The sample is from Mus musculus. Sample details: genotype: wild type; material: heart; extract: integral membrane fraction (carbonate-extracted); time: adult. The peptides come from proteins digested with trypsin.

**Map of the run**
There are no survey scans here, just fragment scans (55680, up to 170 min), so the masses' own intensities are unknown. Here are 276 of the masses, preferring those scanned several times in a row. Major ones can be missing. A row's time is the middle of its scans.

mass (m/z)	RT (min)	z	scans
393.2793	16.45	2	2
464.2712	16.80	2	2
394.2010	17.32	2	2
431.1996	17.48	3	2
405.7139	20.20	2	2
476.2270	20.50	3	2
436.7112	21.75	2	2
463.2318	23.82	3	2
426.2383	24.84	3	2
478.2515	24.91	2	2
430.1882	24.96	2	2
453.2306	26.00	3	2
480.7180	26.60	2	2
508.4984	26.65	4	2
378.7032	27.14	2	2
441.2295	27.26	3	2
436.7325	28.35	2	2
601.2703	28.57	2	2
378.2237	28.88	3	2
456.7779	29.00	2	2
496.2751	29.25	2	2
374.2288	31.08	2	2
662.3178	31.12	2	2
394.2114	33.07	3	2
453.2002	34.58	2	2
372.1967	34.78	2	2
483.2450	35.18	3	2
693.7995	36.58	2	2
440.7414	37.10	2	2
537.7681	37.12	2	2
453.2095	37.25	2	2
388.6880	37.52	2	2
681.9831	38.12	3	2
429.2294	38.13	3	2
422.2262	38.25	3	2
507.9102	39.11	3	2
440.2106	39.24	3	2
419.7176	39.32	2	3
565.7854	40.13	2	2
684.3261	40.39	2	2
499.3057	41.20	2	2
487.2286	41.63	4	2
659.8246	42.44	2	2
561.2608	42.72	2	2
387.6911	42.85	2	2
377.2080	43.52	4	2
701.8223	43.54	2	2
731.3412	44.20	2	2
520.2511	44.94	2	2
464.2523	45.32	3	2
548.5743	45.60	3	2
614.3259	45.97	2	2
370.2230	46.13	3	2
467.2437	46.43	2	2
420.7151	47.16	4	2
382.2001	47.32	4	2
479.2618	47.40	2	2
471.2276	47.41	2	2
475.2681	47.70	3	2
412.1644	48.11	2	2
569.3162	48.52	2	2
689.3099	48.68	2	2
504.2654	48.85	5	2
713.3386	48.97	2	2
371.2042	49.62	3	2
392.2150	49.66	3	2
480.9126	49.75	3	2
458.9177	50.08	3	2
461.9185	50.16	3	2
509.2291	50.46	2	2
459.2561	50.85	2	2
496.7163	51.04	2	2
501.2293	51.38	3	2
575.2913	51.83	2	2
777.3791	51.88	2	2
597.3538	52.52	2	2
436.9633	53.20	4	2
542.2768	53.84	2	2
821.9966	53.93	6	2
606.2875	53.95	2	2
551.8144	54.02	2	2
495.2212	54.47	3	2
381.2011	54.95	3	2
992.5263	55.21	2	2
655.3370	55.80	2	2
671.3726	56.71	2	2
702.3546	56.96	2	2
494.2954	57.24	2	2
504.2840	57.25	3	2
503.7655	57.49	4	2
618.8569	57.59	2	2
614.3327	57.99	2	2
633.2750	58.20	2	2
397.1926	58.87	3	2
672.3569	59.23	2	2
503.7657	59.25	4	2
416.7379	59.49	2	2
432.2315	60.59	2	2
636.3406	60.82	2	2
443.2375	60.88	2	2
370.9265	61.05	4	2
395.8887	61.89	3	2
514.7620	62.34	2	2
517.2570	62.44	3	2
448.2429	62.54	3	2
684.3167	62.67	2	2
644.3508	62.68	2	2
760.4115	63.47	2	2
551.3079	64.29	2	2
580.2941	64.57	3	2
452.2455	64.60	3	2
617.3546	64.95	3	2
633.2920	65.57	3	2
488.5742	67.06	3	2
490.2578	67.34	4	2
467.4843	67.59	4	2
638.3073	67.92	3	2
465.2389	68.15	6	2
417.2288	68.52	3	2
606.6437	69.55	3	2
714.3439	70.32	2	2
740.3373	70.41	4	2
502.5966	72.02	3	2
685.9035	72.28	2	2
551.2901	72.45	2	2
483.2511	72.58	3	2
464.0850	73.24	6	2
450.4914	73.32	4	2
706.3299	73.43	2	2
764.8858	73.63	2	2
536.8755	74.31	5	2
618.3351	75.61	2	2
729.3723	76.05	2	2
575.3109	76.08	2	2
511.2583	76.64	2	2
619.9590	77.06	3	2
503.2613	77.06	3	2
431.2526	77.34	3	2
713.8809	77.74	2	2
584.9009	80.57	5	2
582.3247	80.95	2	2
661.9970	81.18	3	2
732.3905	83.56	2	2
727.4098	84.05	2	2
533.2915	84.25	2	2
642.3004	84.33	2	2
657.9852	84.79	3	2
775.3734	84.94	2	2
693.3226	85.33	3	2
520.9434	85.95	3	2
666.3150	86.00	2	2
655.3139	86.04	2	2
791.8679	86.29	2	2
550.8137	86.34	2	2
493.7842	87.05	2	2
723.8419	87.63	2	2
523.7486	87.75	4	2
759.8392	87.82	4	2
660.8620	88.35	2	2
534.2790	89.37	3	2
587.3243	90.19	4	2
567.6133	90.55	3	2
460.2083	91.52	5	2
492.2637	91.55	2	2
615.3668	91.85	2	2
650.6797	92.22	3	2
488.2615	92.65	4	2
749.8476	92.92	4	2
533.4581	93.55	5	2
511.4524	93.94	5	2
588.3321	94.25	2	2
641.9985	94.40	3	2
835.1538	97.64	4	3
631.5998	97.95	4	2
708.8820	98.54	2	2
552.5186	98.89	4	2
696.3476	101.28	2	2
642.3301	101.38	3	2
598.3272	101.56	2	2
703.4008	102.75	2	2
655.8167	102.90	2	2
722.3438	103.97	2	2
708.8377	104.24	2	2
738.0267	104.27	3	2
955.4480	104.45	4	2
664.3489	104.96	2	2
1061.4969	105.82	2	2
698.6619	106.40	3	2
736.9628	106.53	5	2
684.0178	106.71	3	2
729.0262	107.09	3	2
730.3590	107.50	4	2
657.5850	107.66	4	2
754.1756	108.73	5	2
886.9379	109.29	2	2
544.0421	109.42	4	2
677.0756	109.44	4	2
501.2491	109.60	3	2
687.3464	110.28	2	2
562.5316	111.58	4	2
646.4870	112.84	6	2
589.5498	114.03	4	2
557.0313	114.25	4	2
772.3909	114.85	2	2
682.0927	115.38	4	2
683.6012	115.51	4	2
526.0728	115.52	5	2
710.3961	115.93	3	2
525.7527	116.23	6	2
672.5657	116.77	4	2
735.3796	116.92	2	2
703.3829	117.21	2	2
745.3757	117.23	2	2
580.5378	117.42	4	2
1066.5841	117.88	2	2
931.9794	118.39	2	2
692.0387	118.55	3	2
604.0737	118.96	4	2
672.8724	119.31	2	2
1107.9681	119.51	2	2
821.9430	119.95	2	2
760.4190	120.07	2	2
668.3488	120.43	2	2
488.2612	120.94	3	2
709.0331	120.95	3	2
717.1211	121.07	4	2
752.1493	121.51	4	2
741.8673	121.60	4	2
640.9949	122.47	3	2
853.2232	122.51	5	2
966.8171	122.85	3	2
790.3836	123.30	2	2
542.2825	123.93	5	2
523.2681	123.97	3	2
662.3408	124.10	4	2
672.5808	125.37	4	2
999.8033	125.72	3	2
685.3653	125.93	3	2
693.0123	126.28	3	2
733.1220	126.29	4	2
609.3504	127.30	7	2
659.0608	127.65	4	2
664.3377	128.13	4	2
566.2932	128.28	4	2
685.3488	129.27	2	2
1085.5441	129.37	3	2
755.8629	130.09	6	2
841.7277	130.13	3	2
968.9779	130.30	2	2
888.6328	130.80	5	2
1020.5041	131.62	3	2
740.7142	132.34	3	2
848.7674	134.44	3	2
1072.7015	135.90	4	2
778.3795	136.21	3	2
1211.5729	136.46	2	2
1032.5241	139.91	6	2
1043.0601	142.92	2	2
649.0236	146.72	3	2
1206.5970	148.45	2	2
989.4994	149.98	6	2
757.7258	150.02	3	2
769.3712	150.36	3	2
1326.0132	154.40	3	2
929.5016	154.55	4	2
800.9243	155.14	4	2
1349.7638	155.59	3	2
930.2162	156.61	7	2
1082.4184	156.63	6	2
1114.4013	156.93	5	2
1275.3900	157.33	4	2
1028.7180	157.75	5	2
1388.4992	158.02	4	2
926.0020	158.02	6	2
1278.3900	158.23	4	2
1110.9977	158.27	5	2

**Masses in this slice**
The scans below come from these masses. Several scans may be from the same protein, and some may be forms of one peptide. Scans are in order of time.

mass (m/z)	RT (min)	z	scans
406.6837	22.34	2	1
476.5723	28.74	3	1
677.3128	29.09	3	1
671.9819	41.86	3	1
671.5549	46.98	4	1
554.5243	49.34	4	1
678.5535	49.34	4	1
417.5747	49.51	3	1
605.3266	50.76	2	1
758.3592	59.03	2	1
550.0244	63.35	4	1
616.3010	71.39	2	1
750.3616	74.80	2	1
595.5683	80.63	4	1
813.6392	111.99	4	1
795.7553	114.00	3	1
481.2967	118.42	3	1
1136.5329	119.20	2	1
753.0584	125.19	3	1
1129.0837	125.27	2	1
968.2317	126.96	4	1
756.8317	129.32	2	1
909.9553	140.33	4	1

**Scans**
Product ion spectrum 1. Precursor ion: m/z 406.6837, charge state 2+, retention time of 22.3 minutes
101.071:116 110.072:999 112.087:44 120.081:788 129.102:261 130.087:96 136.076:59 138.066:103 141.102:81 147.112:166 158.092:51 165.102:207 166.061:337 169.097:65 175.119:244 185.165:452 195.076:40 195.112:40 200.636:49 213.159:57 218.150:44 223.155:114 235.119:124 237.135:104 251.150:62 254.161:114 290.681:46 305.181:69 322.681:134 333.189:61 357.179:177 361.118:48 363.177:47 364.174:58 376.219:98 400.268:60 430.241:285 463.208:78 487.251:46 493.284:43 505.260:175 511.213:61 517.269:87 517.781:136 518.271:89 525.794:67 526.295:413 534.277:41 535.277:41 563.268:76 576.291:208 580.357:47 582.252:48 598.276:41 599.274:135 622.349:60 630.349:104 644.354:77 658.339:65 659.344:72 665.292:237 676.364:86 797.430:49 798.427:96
First choice: FC[Carbamidomethyl]EASAK
Confidence: very strong
From: Ras-related protein Rab-12 (Rab12, P35283)
Fragment ions:
120.081  F immonium
129.102  y1-H2O
130.087  y1-NH3
147.112  y1
218.150  y2
305.181  y3
361.118  internal C[Carbamidomethyl]EA
376.219  y4
487.251  y5-H2O
505.260  y5
665.292  y6

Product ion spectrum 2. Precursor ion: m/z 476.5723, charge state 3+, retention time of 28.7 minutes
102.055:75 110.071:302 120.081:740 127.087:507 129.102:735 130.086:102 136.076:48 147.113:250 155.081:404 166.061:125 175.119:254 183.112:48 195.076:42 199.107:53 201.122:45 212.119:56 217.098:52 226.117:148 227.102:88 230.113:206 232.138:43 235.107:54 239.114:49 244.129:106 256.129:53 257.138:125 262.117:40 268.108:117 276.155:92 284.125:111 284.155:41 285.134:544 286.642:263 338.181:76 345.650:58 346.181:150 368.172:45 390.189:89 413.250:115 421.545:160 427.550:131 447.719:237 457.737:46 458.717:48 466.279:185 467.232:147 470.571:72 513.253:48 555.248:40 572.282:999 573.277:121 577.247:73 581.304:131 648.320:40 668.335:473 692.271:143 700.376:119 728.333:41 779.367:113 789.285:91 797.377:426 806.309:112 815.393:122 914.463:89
First choice: FHTQVDKPENGR
Confidence: very strong
From: Transmembrane protein 70, mitochondrial (Tmem70, Q921N7)
Fragment ions:
102.055  E immonium
110.071  H immonium
120.081  F immonium
175.119  y1
199.107  internal PE-CO
227.102  internal PE
230.113  internal TQ
232.138  y2
239.114  internal HT
244.129  internal DK
257.138  a2
285.134  b2
286.642  y5 2+
346.181  y3
368.172  b3-H2O
427.550  y11 3+
457.737  y8 2+
470.571  precursor-H2O 3+
513.253  y9-NH3 2+
555.248  y5-NH3
572.282  y5
700.376  y6
728.333  b6
797.377  y7-H2O
815.393  y7
914.463  y8

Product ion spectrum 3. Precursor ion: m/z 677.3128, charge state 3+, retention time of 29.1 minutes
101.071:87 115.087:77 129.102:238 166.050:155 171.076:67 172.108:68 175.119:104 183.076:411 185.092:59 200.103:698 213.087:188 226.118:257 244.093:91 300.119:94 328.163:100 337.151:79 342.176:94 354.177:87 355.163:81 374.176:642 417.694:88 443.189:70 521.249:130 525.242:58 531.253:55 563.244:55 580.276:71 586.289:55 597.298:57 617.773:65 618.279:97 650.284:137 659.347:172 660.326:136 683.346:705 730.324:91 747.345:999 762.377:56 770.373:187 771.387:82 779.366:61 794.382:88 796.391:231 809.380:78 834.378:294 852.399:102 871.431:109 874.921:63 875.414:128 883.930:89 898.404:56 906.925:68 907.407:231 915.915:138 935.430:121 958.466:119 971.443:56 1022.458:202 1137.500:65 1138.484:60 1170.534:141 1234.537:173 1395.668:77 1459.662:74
First choice: AQQDKPQPDSTSPEQM[Oxidation]AR
Confidence: very strong
From: PGC-1 and ERR-induced regulator in muscle protein 1 (Perm1, Q149B8)
Fragment ions:
101.071  Q immonium
172.108  a2
175.119  y1
183.076  b2-NH3
185.092  internal SP
200.103  b2
213.087  internal PD
226.118  internal PQ
244.093  internal QD
300.119  internal PDS
328.163  b3
337.151  internal PEQ-H2O
342.176  y6-CH4SO 2+
355.163  internal PEQ
374.176  y6 2+
417.694  y7 2+
443.189  b4
521.249  y4
617.773  y11 2+
618.279  y11 2+ iso1
650.284  y5
683.346  y6-CH4SO
730.324  y13 2+
747.345  y6
762.377  y14-CH4SO 2+
779.366  b7-NH3
794.382  y14 2+
796.391  b7
834.378  y7
871.431  y8-CH4SO
906.925  y16-H2O 2+
907.407  y16-NH3 2+
915.915  y16 2+
935.430  y8
971.443  y17-NH3 2+
1022.458  y9
1137.500  y10
1170.534  y11-CH4SO
1234.537  y11
1459.662  y13

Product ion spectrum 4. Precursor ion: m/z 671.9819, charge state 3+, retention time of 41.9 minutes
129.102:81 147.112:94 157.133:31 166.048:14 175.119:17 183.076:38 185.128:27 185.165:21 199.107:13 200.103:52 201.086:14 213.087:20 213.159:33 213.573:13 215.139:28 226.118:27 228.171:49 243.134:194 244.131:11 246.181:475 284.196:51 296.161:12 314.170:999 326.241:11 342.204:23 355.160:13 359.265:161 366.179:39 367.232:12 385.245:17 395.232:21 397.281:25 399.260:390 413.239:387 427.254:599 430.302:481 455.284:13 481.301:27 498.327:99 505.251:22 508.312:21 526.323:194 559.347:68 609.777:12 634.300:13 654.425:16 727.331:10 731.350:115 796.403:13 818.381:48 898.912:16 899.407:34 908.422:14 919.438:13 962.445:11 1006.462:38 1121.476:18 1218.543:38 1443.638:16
Compared with scan 3, this peptide measures about 15.99 Da lighter. Recurring here: that scan's b2, b7 and y1. Moved by the same mass, divided by the ion's charge: scan 3's y4 to 505.251, y5 to 634.300, y6 to 731.350, y6 2+ to 366.179, y7 to 818.381.
First choice: AQQDKPQPDSTSPEQMAR
Confidence: strong
From: PGC-1 and ERR-induced regulator in muscle protein 1 (Perm1, Q149B8)
Fragment ions:
175.119  y1
183.076  b2-NH3
200.103  b2
366.179  y6 2+
505.251  y4
609.777  y11 2+
634.300  y5
731.350  y6
796.403  b7
818.381  y7
898.912  y16-H2O 2+
899.407  y16-NH3 2+
919.438  y8
1006.462  y9
1121.476  y10
1218.543  y11
1443.638  y13

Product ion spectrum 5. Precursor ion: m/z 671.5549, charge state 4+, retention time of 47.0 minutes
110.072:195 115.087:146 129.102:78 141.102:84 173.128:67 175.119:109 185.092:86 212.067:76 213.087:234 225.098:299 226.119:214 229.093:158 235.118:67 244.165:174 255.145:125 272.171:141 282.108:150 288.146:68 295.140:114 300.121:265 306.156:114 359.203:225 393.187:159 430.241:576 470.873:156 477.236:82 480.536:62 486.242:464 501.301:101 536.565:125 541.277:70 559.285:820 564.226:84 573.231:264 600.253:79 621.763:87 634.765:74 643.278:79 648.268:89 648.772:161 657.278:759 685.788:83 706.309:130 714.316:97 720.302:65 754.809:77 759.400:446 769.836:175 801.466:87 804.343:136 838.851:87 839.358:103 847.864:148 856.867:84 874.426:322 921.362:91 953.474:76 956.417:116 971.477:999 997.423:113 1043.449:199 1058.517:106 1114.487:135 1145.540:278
First choice: APHSPESPGHSDNPQSSPDSLEASPR
Confidence: very strong
From: PGC-1 and ERR-induced regulator in muscle protein 1 (Perm1, Q149B8)
Fragment ions:
110.072  H immonium
141.102  a2
175.119  y1
185.092  internal SP
213.087  internal PD
225.098  internal HS
226.119  internal PQ
235.118  internal PH
255.145  y2-NH3
272.171  y2
282.108  internal SPD-H2O
288.146  b3-H2O
300.121  internal SPD
306.156  b3
359.203  y3
393.187  b4
430.241  y4
470.873  b14 3+
477.236  y9-H2O 2+
486.242  y9 2+
541.277  y5-H2O
559.285  y5
600.253  b12 2+
648.268  b13-H2O 2+
648.772  b13-NH3 2+
657.278  b13 2+
706.309  b7
759.400  y7
769.836  b15 2+
804.343  b16-H2O 2+
847.864  b17-H2O 2+
856.867  b17 2+
874.426  y8
953.474  y9-H2O
971.477  y9
997.423  b20-H2O 2+
1058.517  y10
1145.540  y11

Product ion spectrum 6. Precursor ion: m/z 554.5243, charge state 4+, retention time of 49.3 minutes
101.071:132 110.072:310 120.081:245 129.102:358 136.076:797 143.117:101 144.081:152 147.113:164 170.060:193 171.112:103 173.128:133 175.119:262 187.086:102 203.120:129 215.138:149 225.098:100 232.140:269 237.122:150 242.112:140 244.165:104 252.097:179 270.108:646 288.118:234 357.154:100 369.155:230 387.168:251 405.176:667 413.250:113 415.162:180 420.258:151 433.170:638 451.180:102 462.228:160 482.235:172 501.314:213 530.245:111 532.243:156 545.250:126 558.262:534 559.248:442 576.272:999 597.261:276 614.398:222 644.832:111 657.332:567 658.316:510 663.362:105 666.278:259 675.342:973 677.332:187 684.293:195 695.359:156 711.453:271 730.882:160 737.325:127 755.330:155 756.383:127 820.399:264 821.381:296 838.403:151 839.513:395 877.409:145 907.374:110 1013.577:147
First choice: HSGSLDSAATQM[Oxidation]SSPQLTRPK
Confidence: very strong
From: PGC-1 and ERR-induced regulator in muscle protein 1 (Perm1, Q149B8)
Fragment ions:
101.071  Q immonium
110.072  H immonium
129.102  y1-H2O
147.113  y1
225.098  b2
244.165  y2
369.155  b4
420.258  y7 2+
482.235  b5
501.314  y4
597.261  b6
614.398  y5
644.832  y11 2+
663.362  y12-CH4SO 2+
666.278  b7-H2O
684.293  b7
695.359  y12 2+
730.882  y13 2+
737.325  b15 2+
755.330  b8
839.513  y7
1013.577  y9

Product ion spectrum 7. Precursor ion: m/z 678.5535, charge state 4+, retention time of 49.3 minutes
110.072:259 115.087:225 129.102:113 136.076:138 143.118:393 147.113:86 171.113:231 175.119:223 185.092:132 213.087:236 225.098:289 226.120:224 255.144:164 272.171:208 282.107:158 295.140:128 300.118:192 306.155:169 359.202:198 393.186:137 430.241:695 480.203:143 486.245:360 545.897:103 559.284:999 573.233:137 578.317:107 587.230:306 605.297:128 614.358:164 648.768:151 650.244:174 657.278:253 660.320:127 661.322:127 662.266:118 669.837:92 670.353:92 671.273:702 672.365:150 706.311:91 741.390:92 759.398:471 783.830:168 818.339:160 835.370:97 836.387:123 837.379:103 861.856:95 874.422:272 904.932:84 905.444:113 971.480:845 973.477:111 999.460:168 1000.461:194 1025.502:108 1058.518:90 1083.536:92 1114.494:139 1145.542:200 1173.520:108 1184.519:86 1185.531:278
Relative to scan 5, this peptide measures about 27.99 Da heavier. Shared peaks include that scan's y4, y5, y7, y8, y9, y9 2+, y10 and y11. Moved by the same mass, divided by the ion's charge: scan 5's b13 2+ to 671.273, b14 3+ to 480.203, b15 2+ to 783.830.
First choice: APHSPESPGHS[Formyl]DNPQSSPDSLEASPR
Confidence: moderate
From: PGC-1 and ERR-induced regulator in muscle protein 1 (Perm1, Q149B8), if the peptide is right
Fragment ions:
110.072  H immonium
175.119  y1
185.092  internal SP
213.087  internal PD
225.098  internal HS
226.120  internal PQ
255.144  y2-NH3
272.171  y2
282.107  internal SPD-H2O
300.118  internal SPD
306.155  b3
359.202  y3
393.186  b4
430.241  y4
480.203  b14 3+
486.245  y9 2+
559.284  y5
662.266  b13-H2O 2+
671.273  b13 2+
672.365  y6
706.311  b7
741.390  y7-H2O
759.398  y7
783.830  b15 2+
818.339  b16-H2O 2+
861.856  b17-H2O 2+
874.422  y8
971.480  y9
1058.518  y10
1145.542  y11

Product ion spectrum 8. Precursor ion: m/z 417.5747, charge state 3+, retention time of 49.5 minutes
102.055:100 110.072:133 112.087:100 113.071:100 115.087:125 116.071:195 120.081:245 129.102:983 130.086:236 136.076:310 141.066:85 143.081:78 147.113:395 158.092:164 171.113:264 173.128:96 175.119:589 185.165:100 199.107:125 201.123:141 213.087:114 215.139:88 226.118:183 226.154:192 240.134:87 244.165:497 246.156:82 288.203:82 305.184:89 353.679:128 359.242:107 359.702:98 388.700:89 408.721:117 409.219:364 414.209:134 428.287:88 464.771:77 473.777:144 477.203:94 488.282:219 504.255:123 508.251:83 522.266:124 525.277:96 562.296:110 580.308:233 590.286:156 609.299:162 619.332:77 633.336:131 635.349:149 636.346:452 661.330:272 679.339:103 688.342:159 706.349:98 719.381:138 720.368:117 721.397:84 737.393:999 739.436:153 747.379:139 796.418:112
First choice: ASKPQPDVALPK
Confidence: strong
From: PGC-1 and ERR-induced regulator in muscle protein 1 (Perm1, Q149B8)
Fragment ions:
129.102  y1-H2O
130.086  y1-NH3
141.066  b2-H2O
147.113  y1
226.154  y2-H2O
244.165  y2
353.679  b7-H2O 2+
428.287  y4
473.777  y9-H2O 2+
706.349  b7-H2O
739.436  y7

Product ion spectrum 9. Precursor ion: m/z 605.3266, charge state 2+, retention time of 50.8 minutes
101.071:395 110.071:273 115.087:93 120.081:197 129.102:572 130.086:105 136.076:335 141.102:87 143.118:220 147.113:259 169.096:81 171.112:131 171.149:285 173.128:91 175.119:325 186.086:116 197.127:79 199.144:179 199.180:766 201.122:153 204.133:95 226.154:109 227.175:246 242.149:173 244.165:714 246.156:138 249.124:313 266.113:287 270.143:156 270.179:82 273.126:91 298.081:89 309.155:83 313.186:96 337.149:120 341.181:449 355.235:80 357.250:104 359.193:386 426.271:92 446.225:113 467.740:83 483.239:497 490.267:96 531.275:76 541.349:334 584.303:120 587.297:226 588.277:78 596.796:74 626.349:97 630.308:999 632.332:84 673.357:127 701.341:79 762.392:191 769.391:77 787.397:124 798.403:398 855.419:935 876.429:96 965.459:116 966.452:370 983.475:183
First choice: LLQGPAPSSPS[Formyl]K
Confidence: strong
From: PGC-1 and ERR-induced regulator in muscle protein 1 (Perm1, Q149B8)
Fragment ions:
101.071  Q immonium
129.102  y1-H2O
130.086  y1-NH3
141.102  internal PA-CO
147.113  y1
169.096  internal PA
186.086  internal QG
199.180  a2
227.175  b2
242.149  internal LQ
341.181  y3-H2O
355.235  b3
359.193  y3
446.225  y4
483.239  y10-H2O 2+
630.308  y6
701.341  y7
798.403  y8
855.419  y9
965.459  y10-H2O
966.452  y10-NH3
983.475  y10

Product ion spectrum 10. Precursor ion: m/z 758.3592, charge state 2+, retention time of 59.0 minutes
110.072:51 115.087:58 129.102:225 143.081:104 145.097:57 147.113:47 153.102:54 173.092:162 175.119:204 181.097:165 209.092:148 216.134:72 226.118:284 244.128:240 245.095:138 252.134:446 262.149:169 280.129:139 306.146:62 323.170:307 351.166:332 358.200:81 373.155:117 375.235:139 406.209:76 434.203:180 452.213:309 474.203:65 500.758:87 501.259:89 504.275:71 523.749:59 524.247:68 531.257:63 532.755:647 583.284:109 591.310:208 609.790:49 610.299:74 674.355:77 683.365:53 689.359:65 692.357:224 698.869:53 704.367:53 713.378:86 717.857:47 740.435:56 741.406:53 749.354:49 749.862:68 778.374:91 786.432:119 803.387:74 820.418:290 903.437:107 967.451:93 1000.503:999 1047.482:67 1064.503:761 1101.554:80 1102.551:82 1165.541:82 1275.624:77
First choice: [Gln->pyro-Glu]-QPAATPM[Oxidation]QTSELSR
Confidence: very strong
From: PGC-1 and ERR-induced regulator in muscle protein 1 (Perm1, Q149B8)
Fragment ions:
115.087  internal AA-CO
143.081  internal AA
145.097  internal AT-CO
173.092  internal AT
175.119  y1
181.097  a2
209.092  b2
226.118  internal AAT-H2O
244.128  internal AAT
245.095  internal PM[Oxidation]
252.134  a3
262.149  y2
280.129  b3
323.170  a4
351.166  b4
373.155  internal PM[Oxidation]Q
375.235  y3
434.203  b5-H2O
452.213  b5
474.203  internal TPM[Oxidation]Q
500.758  y9-CH4SO 2+
501.259  y9-CH4SO 2+ iso1
504.275  y4
523.749  y9-H2O 2+
524.247  y9-NH3 2+
531.257  b6-H2O
532.755  y9 2+
583.284  y10 2+
591.310  y5
609.790  y11-H2O 2+
692.357  y6
749.354  precursor-H2O 2+
749.862  precursor-H2O 2+ iso1
803.387  y7-NH3
820.418  y7
967.451  y8
1000.503  y9-CH4SO
1047.482  y9-NH3
1064.503  y9
1101.554  y10-CH4SO
1102.551  y10-CH4SO iso1
1165.541  y10

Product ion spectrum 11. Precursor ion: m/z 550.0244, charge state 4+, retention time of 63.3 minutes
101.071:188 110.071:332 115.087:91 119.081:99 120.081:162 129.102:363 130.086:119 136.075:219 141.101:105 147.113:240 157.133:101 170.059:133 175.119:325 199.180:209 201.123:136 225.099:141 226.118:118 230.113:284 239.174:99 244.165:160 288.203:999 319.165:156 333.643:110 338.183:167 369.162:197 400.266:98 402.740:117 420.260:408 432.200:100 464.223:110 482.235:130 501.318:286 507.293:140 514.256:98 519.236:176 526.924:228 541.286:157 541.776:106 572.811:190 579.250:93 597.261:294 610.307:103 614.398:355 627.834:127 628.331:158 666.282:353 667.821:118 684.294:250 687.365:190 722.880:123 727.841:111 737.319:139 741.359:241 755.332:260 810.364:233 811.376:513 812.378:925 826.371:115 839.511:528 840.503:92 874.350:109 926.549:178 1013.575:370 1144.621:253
First choice: unassigned

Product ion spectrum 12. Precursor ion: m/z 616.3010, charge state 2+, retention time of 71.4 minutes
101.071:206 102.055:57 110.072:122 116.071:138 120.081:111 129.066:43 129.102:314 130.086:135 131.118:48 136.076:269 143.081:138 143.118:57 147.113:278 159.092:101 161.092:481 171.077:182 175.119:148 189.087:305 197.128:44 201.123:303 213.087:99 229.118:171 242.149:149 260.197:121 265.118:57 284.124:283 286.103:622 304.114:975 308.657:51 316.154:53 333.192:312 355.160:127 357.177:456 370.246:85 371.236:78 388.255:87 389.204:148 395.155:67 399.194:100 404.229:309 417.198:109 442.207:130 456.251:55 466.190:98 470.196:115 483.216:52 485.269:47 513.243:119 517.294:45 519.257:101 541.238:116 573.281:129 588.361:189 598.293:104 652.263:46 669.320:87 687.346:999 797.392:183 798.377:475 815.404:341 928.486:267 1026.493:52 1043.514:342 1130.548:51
First choice: TSDLQAPDAWK
Confidence: very strong
From: PGC-1 and ERR-induced regulator in muscle protein 1 (Perm1, Q149B8)
Fragment ions:
101.071  Q immonium
129.102  y1-H2O
130.086  y1-NH3
147.113  y1
159.092  W immonium
161.092  a2
171.077  b2-H2O
189.087  b2
201.123  internal DL-CO
213.087  internal PD
229.118  internal DL
242.149  internal LQ
284.124  internal APD
286.103  b3-H2O
304.114  b3
308.657  y5 2+
333.192  y2
355.160  internal APDA
357.177  internal DLQ
389.204  a4
404.229  y3
417.198  b4
519.257  y4
687.346  y6
797.392  y7-H2O
798.377  y7-NH3
815.404  y7
928.486  y8
1026.493  y9-NH3
1043.514  y9
1130.548  y10

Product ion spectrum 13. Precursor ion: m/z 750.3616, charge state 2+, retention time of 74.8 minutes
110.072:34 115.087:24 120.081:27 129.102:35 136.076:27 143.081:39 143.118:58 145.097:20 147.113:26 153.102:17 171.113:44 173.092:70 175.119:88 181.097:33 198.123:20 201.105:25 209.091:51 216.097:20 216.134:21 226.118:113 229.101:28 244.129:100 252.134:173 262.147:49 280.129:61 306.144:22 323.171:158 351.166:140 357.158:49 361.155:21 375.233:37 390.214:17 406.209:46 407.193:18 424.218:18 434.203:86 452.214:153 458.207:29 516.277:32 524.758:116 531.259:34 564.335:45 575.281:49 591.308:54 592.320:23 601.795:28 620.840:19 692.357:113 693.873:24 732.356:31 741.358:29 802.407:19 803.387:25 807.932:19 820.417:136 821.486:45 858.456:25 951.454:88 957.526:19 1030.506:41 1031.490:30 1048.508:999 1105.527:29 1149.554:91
Relative to scan 10, this peptide measures about 16.00 Da lighter. Recurring here: scan 10's b3, b4, b5, y1, y3, y5, y6 and y7. Moved by the same mass, divided by the ion's charge: that scan's y8 to 951.454, y9 to 1048.508, y9 2+ to 524.758, y10 to 1149.554, y10 2+ to 575.281.
First choice: [Gln->pyro-Glu]-QPAATPMQTSELSR
Confidence: very strong
From: PGC-1 and ERR-induced regulator in muscle protein 1 (Perm1, Q149B8)
Fragment ions:
115.087  internal AA-CO
143.081  internal AA
145.097  internal AT-CO
173.092  internal AT
175.119  y1
181.097  a2
201.105  internal PM-CO
209.091  b2
226.118  internal AAT-H2O
229.101  internal PM
244.129  internal AAT
252.134  a3
280.129  b3
323.171  a4
351.166  b4
357.158  internal PMQ
361.155  internal MQT
375.233  y3
424.218  a5
434.203  b5-H2O
452.214  b5
458.207  internal TPMQ
524.758  y9 2+
531.259  b6-H2O
575.281  y10 2+
591.308  y5
601.795  y11-H2O 2+
692.357  y6
741.358  precursor-H2O 2+
802.407  y7-H2O
803.387  y7-NH3
820.417  y7
951.454  y8
1030.506  y9-H2O
1031.490  y9-NH3
1048.508  y9
1149.554  y10

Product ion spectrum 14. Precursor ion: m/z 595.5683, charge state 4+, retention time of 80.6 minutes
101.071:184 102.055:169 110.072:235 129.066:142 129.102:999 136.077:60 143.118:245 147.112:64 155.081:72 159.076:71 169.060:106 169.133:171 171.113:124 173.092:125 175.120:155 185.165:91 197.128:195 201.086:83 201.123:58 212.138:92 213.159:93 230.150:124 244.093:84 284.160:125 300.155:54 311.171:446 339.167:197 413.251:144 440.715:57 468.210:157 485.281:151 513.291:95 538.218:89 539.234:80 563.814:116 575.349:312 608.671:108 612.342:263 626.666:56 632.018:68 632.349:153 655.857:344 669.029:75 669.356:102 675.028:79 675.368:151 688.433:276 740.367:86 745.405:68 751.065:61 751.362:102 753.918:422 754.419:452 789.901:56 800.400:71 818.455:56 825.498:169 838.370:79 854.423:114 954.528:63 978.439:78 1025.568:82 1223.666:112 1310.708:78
First choice: EGGLEASTKPVSPTAEHLSLTVR
Confidence: very strong
From: PGC-1 and ERR-induced regulator in muscle protein 1 (Perm1, Q149B8)
Fragment ions:
102.055  a1
110.072  H immonium
143.118  internal GL-CO
155.081  internal TA-H2O
159.076  a2
169.060  b2-H2O
169.133  internal PV-CO
171.113  internal GL
173.092  internal TA
175.120  y1
197.128  internal PV
201.086  internal EA
201.123  internal LS
212.138  internal TK-H2O
230.150  internal TK
244.093  b3
284.160  internal PVS
300.155  internal GLE
339.167  b4-H2O
413.251  y7 2+
468.210  b5-H2O
513.291  y9 2+
563.814  y10 2+
575.349  y5
612.342  y11 2+
632.018  y18 3+
632.349  y18 3+ iso1
655.857  y12 2+
675.028  y19 3+
675.368  y19 3+ iso1
688.433  y6
745.405  y14-NH3 2+
753.918  y14 2+
754.419  y14 2+ iso1
825.498  y7
954.528  y8
1025.568  y9
1223.666  y11
1310.708  y12

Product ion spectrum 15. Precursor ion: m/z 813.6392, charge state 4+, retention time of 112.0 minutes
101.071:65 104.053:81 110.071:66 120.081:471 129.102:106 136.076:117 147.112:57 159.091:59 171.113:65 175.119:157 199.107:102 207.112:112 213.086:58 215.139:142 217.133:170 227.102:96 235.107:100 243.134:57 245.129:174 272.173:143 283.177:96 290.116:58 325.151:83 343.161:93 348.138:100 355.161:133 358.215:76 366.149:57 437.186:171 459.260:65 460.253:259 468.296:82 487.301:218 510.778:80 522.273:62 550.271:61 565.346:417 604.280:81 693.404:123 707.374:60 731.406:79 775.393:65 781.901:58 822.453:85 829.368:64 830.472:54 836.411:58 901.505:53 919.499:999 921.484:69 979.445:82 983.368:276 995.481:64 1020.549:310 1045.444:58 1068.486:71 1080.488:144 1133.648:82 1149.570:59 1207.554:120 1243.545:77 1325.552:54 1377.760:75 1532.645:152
First choice: FSMAIPSHEDSGSGEPTGSPFLTPEQPPVPR
Confidence: very strong
From: PGC-1 and ERR-induced regulator in muscle protein 1 (Perm1, Q149B8)
Fragment ions:
101.071  Q immonium
104.053  M immonium
110.071  H immonium
120.081  F immonium
171.113  internal PT-CO
175.119  y1
199.107  internal PT
207.112  a2
215.139  internal LT
217.133  internal PF-CO
227.102  internal EP
235.107  b2
245.129  internal PF
272.173  y2
283.177  y5 2+
290.116  internal SMA
343.161  internal PTGS
348.138  b3-H2O
355.161  internal PEQ
358.215  internal PFL
366.149  b3
437.186  b4
459.260  internal PFLT
460.253  y8 2+
468.296  y4
510.778  y9 2+
522.273  a5
550.271  b5
565.346  y5
693.404  y6
822.453  y7
919.499  y8
1020.549  y9
1133.648  y10
1377.760  y12
1532.645  b15

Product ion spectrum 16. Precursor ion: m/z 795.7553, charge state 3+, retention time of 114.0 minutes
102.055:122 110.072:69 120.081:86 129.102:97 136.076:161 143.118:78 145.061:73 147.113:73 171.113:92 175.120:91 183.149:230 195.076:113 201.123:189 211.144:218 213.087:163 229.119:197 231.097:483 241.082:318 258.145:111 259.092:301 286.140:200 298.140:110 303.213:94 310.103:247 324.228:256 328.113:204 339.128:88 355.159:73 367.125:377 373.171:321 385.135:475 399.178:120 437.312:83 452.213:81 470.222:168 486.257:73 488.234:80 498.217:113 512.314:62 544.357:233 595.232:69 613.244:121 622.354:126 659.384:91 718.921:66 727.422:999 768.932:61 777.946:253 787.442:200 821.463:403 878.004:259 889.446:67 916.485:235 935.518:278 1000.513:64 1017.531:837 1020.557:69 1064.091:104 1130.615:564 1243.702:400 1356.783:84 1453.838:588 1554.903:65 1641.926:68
First choice: EESGLDLSTPILITEQDQIRK
Confidence: very strong
From: PGC-1 and ERR-induced regulator in muscle protein 1 (Perm1, Q149B8)
Fragment ions:
102.055  a1
129.102  y1-H2O
143.118  internal GL-CO
145.061  internal SG
147.113  y1
171.113  internal GL
183.149  internal PI-CO
201.123  internal LS
211.144  internal PI
229.119  internal LD
231.097  a2
241.082  b2-H2O
258.145  internal SGL
259.092  b2
286.140  internal GLD
303.213  y2
324.228  internal PIL
328.113  b3-H2O
373.171  internal SGLD
385.135  b4-H2O
437.312  internal PILI
498.217  b5-H2O
544.357  y4
613.244  b6-H2O
622.354  y10 2+
659.384  y5
727.422  y12 2+
777.946  y13 2+
787.442  y6
821.463  y14 2+
878.004  y15 2+
916.485  y7
935.518  y16 2+
1000.513  y8-NH3
1017.531  y8
1064.091  y19 2+
1130.615  y9
1243.702  y10
1356.783  y11
1453.838  y12
1641.926  y14

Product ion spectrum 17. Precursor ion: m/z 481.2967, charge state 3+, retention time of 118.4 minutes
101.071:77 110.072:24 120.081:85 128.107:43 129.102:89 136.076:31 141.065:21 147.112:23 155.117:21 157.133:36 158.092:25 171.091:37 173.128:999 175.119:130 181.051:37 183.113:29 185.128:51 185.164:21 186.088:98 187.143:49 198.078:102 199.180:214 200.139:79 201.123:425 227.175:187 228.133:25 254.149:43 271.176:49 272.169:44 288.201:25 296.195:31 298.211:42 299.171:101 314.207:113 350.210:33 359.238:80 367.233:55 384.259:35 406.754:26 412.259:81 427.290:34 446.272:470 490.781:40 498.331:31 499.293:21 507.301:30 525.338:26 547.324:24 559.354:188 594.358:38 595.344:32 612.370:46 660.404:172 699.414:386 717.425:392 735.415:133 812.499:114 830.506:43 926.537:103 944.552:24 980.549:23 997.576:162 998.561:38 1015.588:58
First choice: TVLLANIGTISAIR
Confidence: very strong
From: PGC-1 and ERR-induced regulator in muscle protein 1 (Perm1, Q149B8)
Fragment ions:
157.133  internal LA-CO
158.092  y1-NH3
173.128  a2
175.119  y1
183.113  b2-H2O
185.128  internal LA
186.088  internal AN
199.180  internal LL-CO
200.139  internal NI-CO
201.123  b2
227.175  internal LL
228.133  internal NI
271.176  y2-NH3
288.201  y2
296.195  b3-H2O
298.211  internal LLA
299.171  internal LAN
314.207  b3
350.210  y7-H2O 2+
359.238  y3
406.754  y8-H2O 2+
427.290  b4
446.272  y4
498.331  b5
499.293  y10-H2O 2+
559.354  y5
594.358  b6-H2O
595.344  b6-NH3
612.370  b6
660.404  y6
699.414  y7-H2O
717.425  y7
812.499  y8-H2O
830.506  y8
926.537  y9-H2O
944.552  y9
997.576  y10-H2O
998.561  y10-NH3
1015.588  y10

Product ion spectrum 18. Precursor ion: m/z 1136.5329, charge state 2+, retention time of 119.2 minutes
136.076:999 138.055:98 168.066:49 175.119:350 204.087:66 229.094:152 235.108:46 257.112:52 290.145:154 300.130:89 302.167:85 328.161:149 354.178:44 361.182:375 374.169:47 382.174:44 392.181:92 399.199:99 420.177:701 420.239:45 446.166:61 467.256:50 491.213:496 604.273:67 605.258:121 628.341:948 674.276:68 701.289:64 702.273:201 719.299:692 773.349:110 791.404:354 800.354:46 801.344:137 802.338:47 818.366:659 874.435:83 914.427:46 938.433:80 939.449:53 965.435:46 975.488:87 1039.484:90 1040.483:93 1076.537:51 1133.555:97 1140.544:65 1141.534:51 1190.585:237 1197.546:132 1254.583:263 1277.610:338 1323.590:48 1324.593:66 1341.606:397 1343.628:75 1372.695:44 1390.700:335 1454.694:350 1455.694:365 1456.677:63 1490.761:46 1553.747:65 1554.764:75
First choice: unassigned

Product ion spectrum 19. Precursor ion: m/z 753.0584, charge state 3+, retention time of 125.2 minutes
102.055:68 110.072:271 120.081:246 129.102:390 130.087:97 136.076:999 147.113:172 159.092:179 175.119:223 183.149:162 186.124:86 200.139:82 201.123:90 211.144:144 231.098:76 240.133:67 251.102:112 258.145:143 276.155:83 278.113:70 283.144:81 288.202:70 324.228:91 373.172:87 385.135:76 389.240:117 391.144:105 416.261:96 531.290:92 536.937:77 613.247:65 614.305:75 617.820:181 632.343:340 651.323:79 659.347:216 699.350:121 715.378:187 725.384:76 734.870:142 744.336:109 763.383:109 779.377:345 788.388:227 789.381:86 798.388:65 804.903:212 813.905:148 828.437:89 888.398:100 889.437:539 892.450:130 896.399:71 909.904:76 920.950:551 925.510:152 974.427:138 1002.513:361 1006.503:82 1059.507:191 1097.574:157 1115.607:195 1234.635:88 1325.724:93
Compared with scan 16, this peptide measures about 128.09 Da lighter. Shifted by that mass: scan 16's y2 to 175.119 (y1 here), y4 to 416.261 (y3 here), y5 to 531.290 (y4 here), y6 to 659.347 (y5 here), y7 to 788.388 (y6 here).
First choice: EESGLDLSTPILITEQDQIR
Confidence: very strong
From: PGC-1 and ERR-induced regulator in muscle protein 1 (Perm1, Q149B8)
Fragment ions:
102.055  a1
175.119  y1
231.098  a2
240.133  internal SGL-H2O
258.145  internal SGL
288.202  y2
324.228  internal PIL
373.172  internal SGLD
385.135  b4-H2O
416.261  y3
531.290  y4
613.247  b6-H2O
659.347  y5
744.336  b7
788.388  y6
889.437  y7
1002.513  y8
1097.574  y9-H2O
1115.607  y9
1325.724  y11
Apparently also in the isolation window: GKQEAHFSLVHYAGTVDYNIM[Oxidation]GWLEK [z=4] - y1 147.113, b2 186.124, y2 276.155, y3 389.240, y5 632.343, b6 651.323, y6 779.377, b7 798.388, y8 1006.503, b11 1234.635

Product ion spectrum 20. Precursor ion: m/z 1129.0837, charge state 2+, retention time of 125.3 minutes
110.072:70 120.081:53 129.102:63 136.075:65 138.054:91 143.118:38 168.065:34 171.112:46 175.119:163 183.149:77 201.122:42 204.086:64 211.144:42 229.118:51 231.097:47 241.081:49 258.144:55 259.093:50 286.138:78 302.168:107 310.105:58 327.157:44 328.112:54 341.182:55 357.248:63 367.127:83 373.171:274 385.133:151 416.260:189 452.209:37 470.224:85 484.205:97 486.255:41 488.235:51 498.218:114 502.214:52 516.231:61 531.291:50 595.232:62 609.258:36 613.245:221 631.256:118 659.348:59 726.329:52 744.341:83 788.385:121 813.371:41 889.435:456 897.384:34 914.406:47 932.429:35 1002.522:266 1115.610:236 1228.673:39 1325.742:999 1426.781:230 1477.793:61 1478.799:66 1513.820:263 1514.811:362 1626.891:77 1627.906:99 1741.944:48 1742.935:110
The same neutral mass as scan 19, in a different charge state and at about the same time. The peaks in common include that scan's y3, y4, y5, y6, y7, y8, y9 and y11.
First choice: EESGLDLSTPILITEQDQIR
Confidence: very strong
From: PGC-1 and ERR-induced regulator in muscle protein 1 (Perm1, Q149B8)
Fragment ions:
143.118  internal GL-CO
171.112  internal GL
175.119  y1
183.149  internal PI-CO
201.122  internal LS
211.144  internal PI
229.118  internal LD
231.097  a2
241.081  b2-H2O
258.144  internal SGL
259.093  b2
286.138  internal GLD
302.168  internal LST
328.112  b3-H2O
373.171  internal SGLD
385.133  b4-H2O
416.260  y3
488.235  a5
498.218  b5-H2O
516.231  b5
531.291  y4
613.245  b6-H2O
631.256  b6
659.348  y5
726.329  b7-H2O
744.341  b7
788.385  y6
813.371  b8-H2O
889.435  y7
914.406  b9-H2O
932.429  b9
1002.522  y8
1115.610  y9
1228.673  y10
1325.742  y11
1426.781  y12
1513.820  y13
1514.811  y13 iso1
1626.891  y14
1627.906  y14 iso1
1741.944  y15

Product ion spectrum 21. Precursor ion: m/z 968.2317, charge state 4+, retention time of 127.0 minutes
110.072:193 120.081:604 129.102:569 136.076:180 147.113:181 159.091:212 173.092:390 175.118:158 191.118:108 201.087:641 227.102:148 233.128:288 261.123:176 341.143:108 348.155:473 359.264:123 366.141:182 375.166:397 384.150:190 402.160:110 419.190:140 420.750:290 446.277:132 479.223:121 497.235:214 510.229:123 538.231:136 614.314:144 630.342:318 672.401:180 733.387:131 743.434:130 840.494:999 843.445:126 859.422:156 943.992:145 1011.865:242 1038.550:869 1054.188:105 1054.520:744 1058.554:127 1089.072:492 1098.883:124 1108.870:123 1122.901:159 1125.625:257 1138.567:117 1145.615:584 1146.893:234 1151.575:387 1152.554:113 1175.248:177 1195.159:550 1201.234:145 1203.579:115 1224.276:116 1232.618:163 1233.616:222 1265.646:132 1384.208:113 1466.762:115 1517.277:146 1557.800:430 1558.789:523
First choice: AEFASAC[Carbamidomethyl]TPGLHVDLSAAGSEIKPEVSSSMPAAVDVLR
Confidence: strong
From: PGC-1 and ERR-induced regulator in muscle protein 1 (Perm1, Q149B8)
Fragment ions:
110.072  H immonium
120.081  F immonium
173.092  a2
175.118  y1
201.087  b2
348.155  b3
419.190  b4
420.750  y8 2+
672.401  y6
743.434  y7
840.494  y8
843.445  y16 2+
1058.554  y10
1145.615  y11
1232.618  y12
1233.616  y12 iso1
1557.800  y15
1558.789  y31-NH3 2+

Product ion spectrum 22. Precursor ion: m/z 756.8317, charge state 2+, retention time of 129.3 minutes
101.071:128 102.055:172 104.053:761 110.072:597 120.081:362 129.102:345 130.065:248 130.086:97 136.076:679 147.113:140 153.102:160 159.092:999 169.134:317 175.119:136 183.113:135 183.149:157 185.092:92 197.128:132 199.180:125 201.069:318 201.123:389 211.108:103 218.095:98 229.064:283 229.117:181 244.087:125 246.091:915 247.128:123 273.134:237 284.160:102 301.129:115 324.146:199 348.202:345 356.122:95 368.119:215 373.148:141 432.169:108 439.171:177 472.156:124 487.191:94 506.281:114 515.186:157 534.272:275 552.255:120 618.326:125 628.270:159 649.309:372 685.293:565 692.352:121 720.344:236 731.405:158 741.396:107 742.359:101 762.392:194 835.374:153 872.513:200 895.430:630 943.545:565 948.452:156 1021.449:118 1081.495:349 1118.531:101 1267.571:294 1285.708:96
First choice: unidentified

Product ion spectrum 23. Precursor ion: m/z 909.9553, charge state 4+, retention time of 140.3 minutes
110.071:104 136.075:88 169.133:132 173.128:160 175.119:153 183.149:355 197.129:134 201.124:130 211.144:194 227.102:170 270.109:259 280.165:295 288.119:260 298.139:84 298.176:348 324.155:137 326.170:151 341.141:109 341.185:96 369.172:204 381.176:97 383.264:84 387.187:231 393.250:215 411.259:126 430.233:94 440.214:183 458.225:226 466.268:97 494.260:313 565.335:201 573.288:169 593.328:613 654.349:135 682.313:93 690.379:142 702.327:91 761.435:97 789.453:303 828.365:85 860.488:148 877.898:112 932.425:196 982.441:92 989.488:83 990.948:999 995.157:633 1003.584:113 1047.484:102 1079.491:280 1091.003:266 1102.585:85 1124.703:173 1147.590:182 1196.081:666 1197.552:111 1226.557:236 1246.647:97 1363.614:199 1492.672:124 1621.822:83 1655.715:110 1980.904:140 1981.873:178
First choice: ADTVAPVPPEGLVPISIPEVYEHFFTEEGFGHR
Confidence: very strong
From: PGC-1 and ERR-induced regulator in muscle protein 1 (Perm1, Q149B8)
Fragment ions:
110.071  H immonium
136.075  Y immonium
169.133  internal PV-CO
173.128  internal TV-CO
175.119  y1
183.149  internal PI-CO
197.129  internal PV
201.124  internal TV
211.144  internal PI
227.102  internal PE
270.109  b3-H2O
280.165  internal PIS-H2O
288.119  b3
298.176  internal PIS
324.155  internal PPE
326.170  internal PEV
369.172  b4-H2O
381.176  internal PPEG
387.187  b4
411.259  internal PISI
430.233  a5
440.214  b5-H2O
458.225  b5
494.260  internal PPEGL
573.288  y5
593.328  internal PPEGLV
654.349  b7
682.313  y11 2+
702.327  y6
828.365  y13 2+
877.898  y14 2+
932.425  y8
982.441  y16-NH3 2+
990.948  y16 2+
995.157  y26 3+
1047.484  y17 2+
1079.491  y9
1091.003  y18 2+
1147.590  b12
1196.081  y20 2+
1226.557  y10
1363.614  y11
1492.672  y12
1655.715  y13
1980.904  y16

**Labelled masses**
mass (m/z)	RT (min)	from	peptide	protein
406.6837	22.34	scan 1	FC[Carbamidomethyl]EASAK	Rab12
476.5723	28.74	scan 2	FHTQVDKPENGR	Tmem70
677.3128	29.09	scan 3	AQQDKPQPDSTSPEQM[Oxidation]AR	Perm1
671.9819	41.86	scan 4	AQQDKPQPDSTSPEQMAR	Perm1
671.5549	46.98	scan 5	APHSPESPGHSDNPQSSPDSLEASPR	Perm1
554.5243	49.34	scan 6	HSGSLDSAATQM[Oxidation]SSPQLTRPK	Perm1
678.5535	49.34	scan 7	APHSPESPGHS[Formyl]DNPQSSPDSLEASPR (uncertain)	Perm1, if the peptide is right
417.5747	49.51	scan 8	ASKPQPDVALPK	Perm1
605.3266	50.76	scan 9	LLQGPAPSSPS[Formyl]K	Perm1
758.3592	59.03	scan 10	[Gln->pyro-Glu]-QPAATPM[Oxidation]QTSELSR	Perm1
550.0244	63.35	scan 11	unassigned	-
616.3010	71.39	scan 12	TSDLQAPDAWK	Perm1
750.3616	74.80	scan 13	[Gln->pyro-Glu]-QPAATPMQTSELSR	Perm1
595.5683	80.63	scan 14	EGGLEASTKPVSPTAEHLSLTVR	Perm1
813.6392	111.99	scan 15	FSMAIPSHEDSGSGEPTGSPFLTPEQPPVPR	Perm1
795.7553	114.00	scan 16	EESGLDLSTPILITEQDQIRK	Perm1
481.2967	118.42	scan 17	TVLLANIGTISAIR	Perm1
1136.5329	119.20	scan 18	unassigned	-
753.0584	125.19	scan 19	EESGLDLSTPILITEQDQIR	Perm1
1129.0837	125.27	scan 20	EESGLDLSTPILITEQDQIR	Perm1
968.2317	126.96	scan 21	AEFASAC[Carbamidomethyl]TPGLHVDLSAAGSEIKPEVSSSMPAAVDVLR	Perm1
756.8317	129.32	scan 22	unassigned	-
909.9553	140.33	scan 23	ADTVAPVPPEGLVPISIPEVYEHFFTEEGFGHR	Perm1

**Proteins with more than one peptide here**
- Scans 3, 4, 5, 6, 8, 9, 10, 12, 13, 14, 15, 16, 17, 19, 20, 21 and 23: 14 peptides of PGC-1 and ERR-induced regulator in muscle protein 1 (Perm1, Q149B8). These scans cover residues 141-178, 195-215, 227-265, 296-307, 398-435, 512-542, 657-726 and 759-783 of its 807 residues. Scan 7 may belong here too.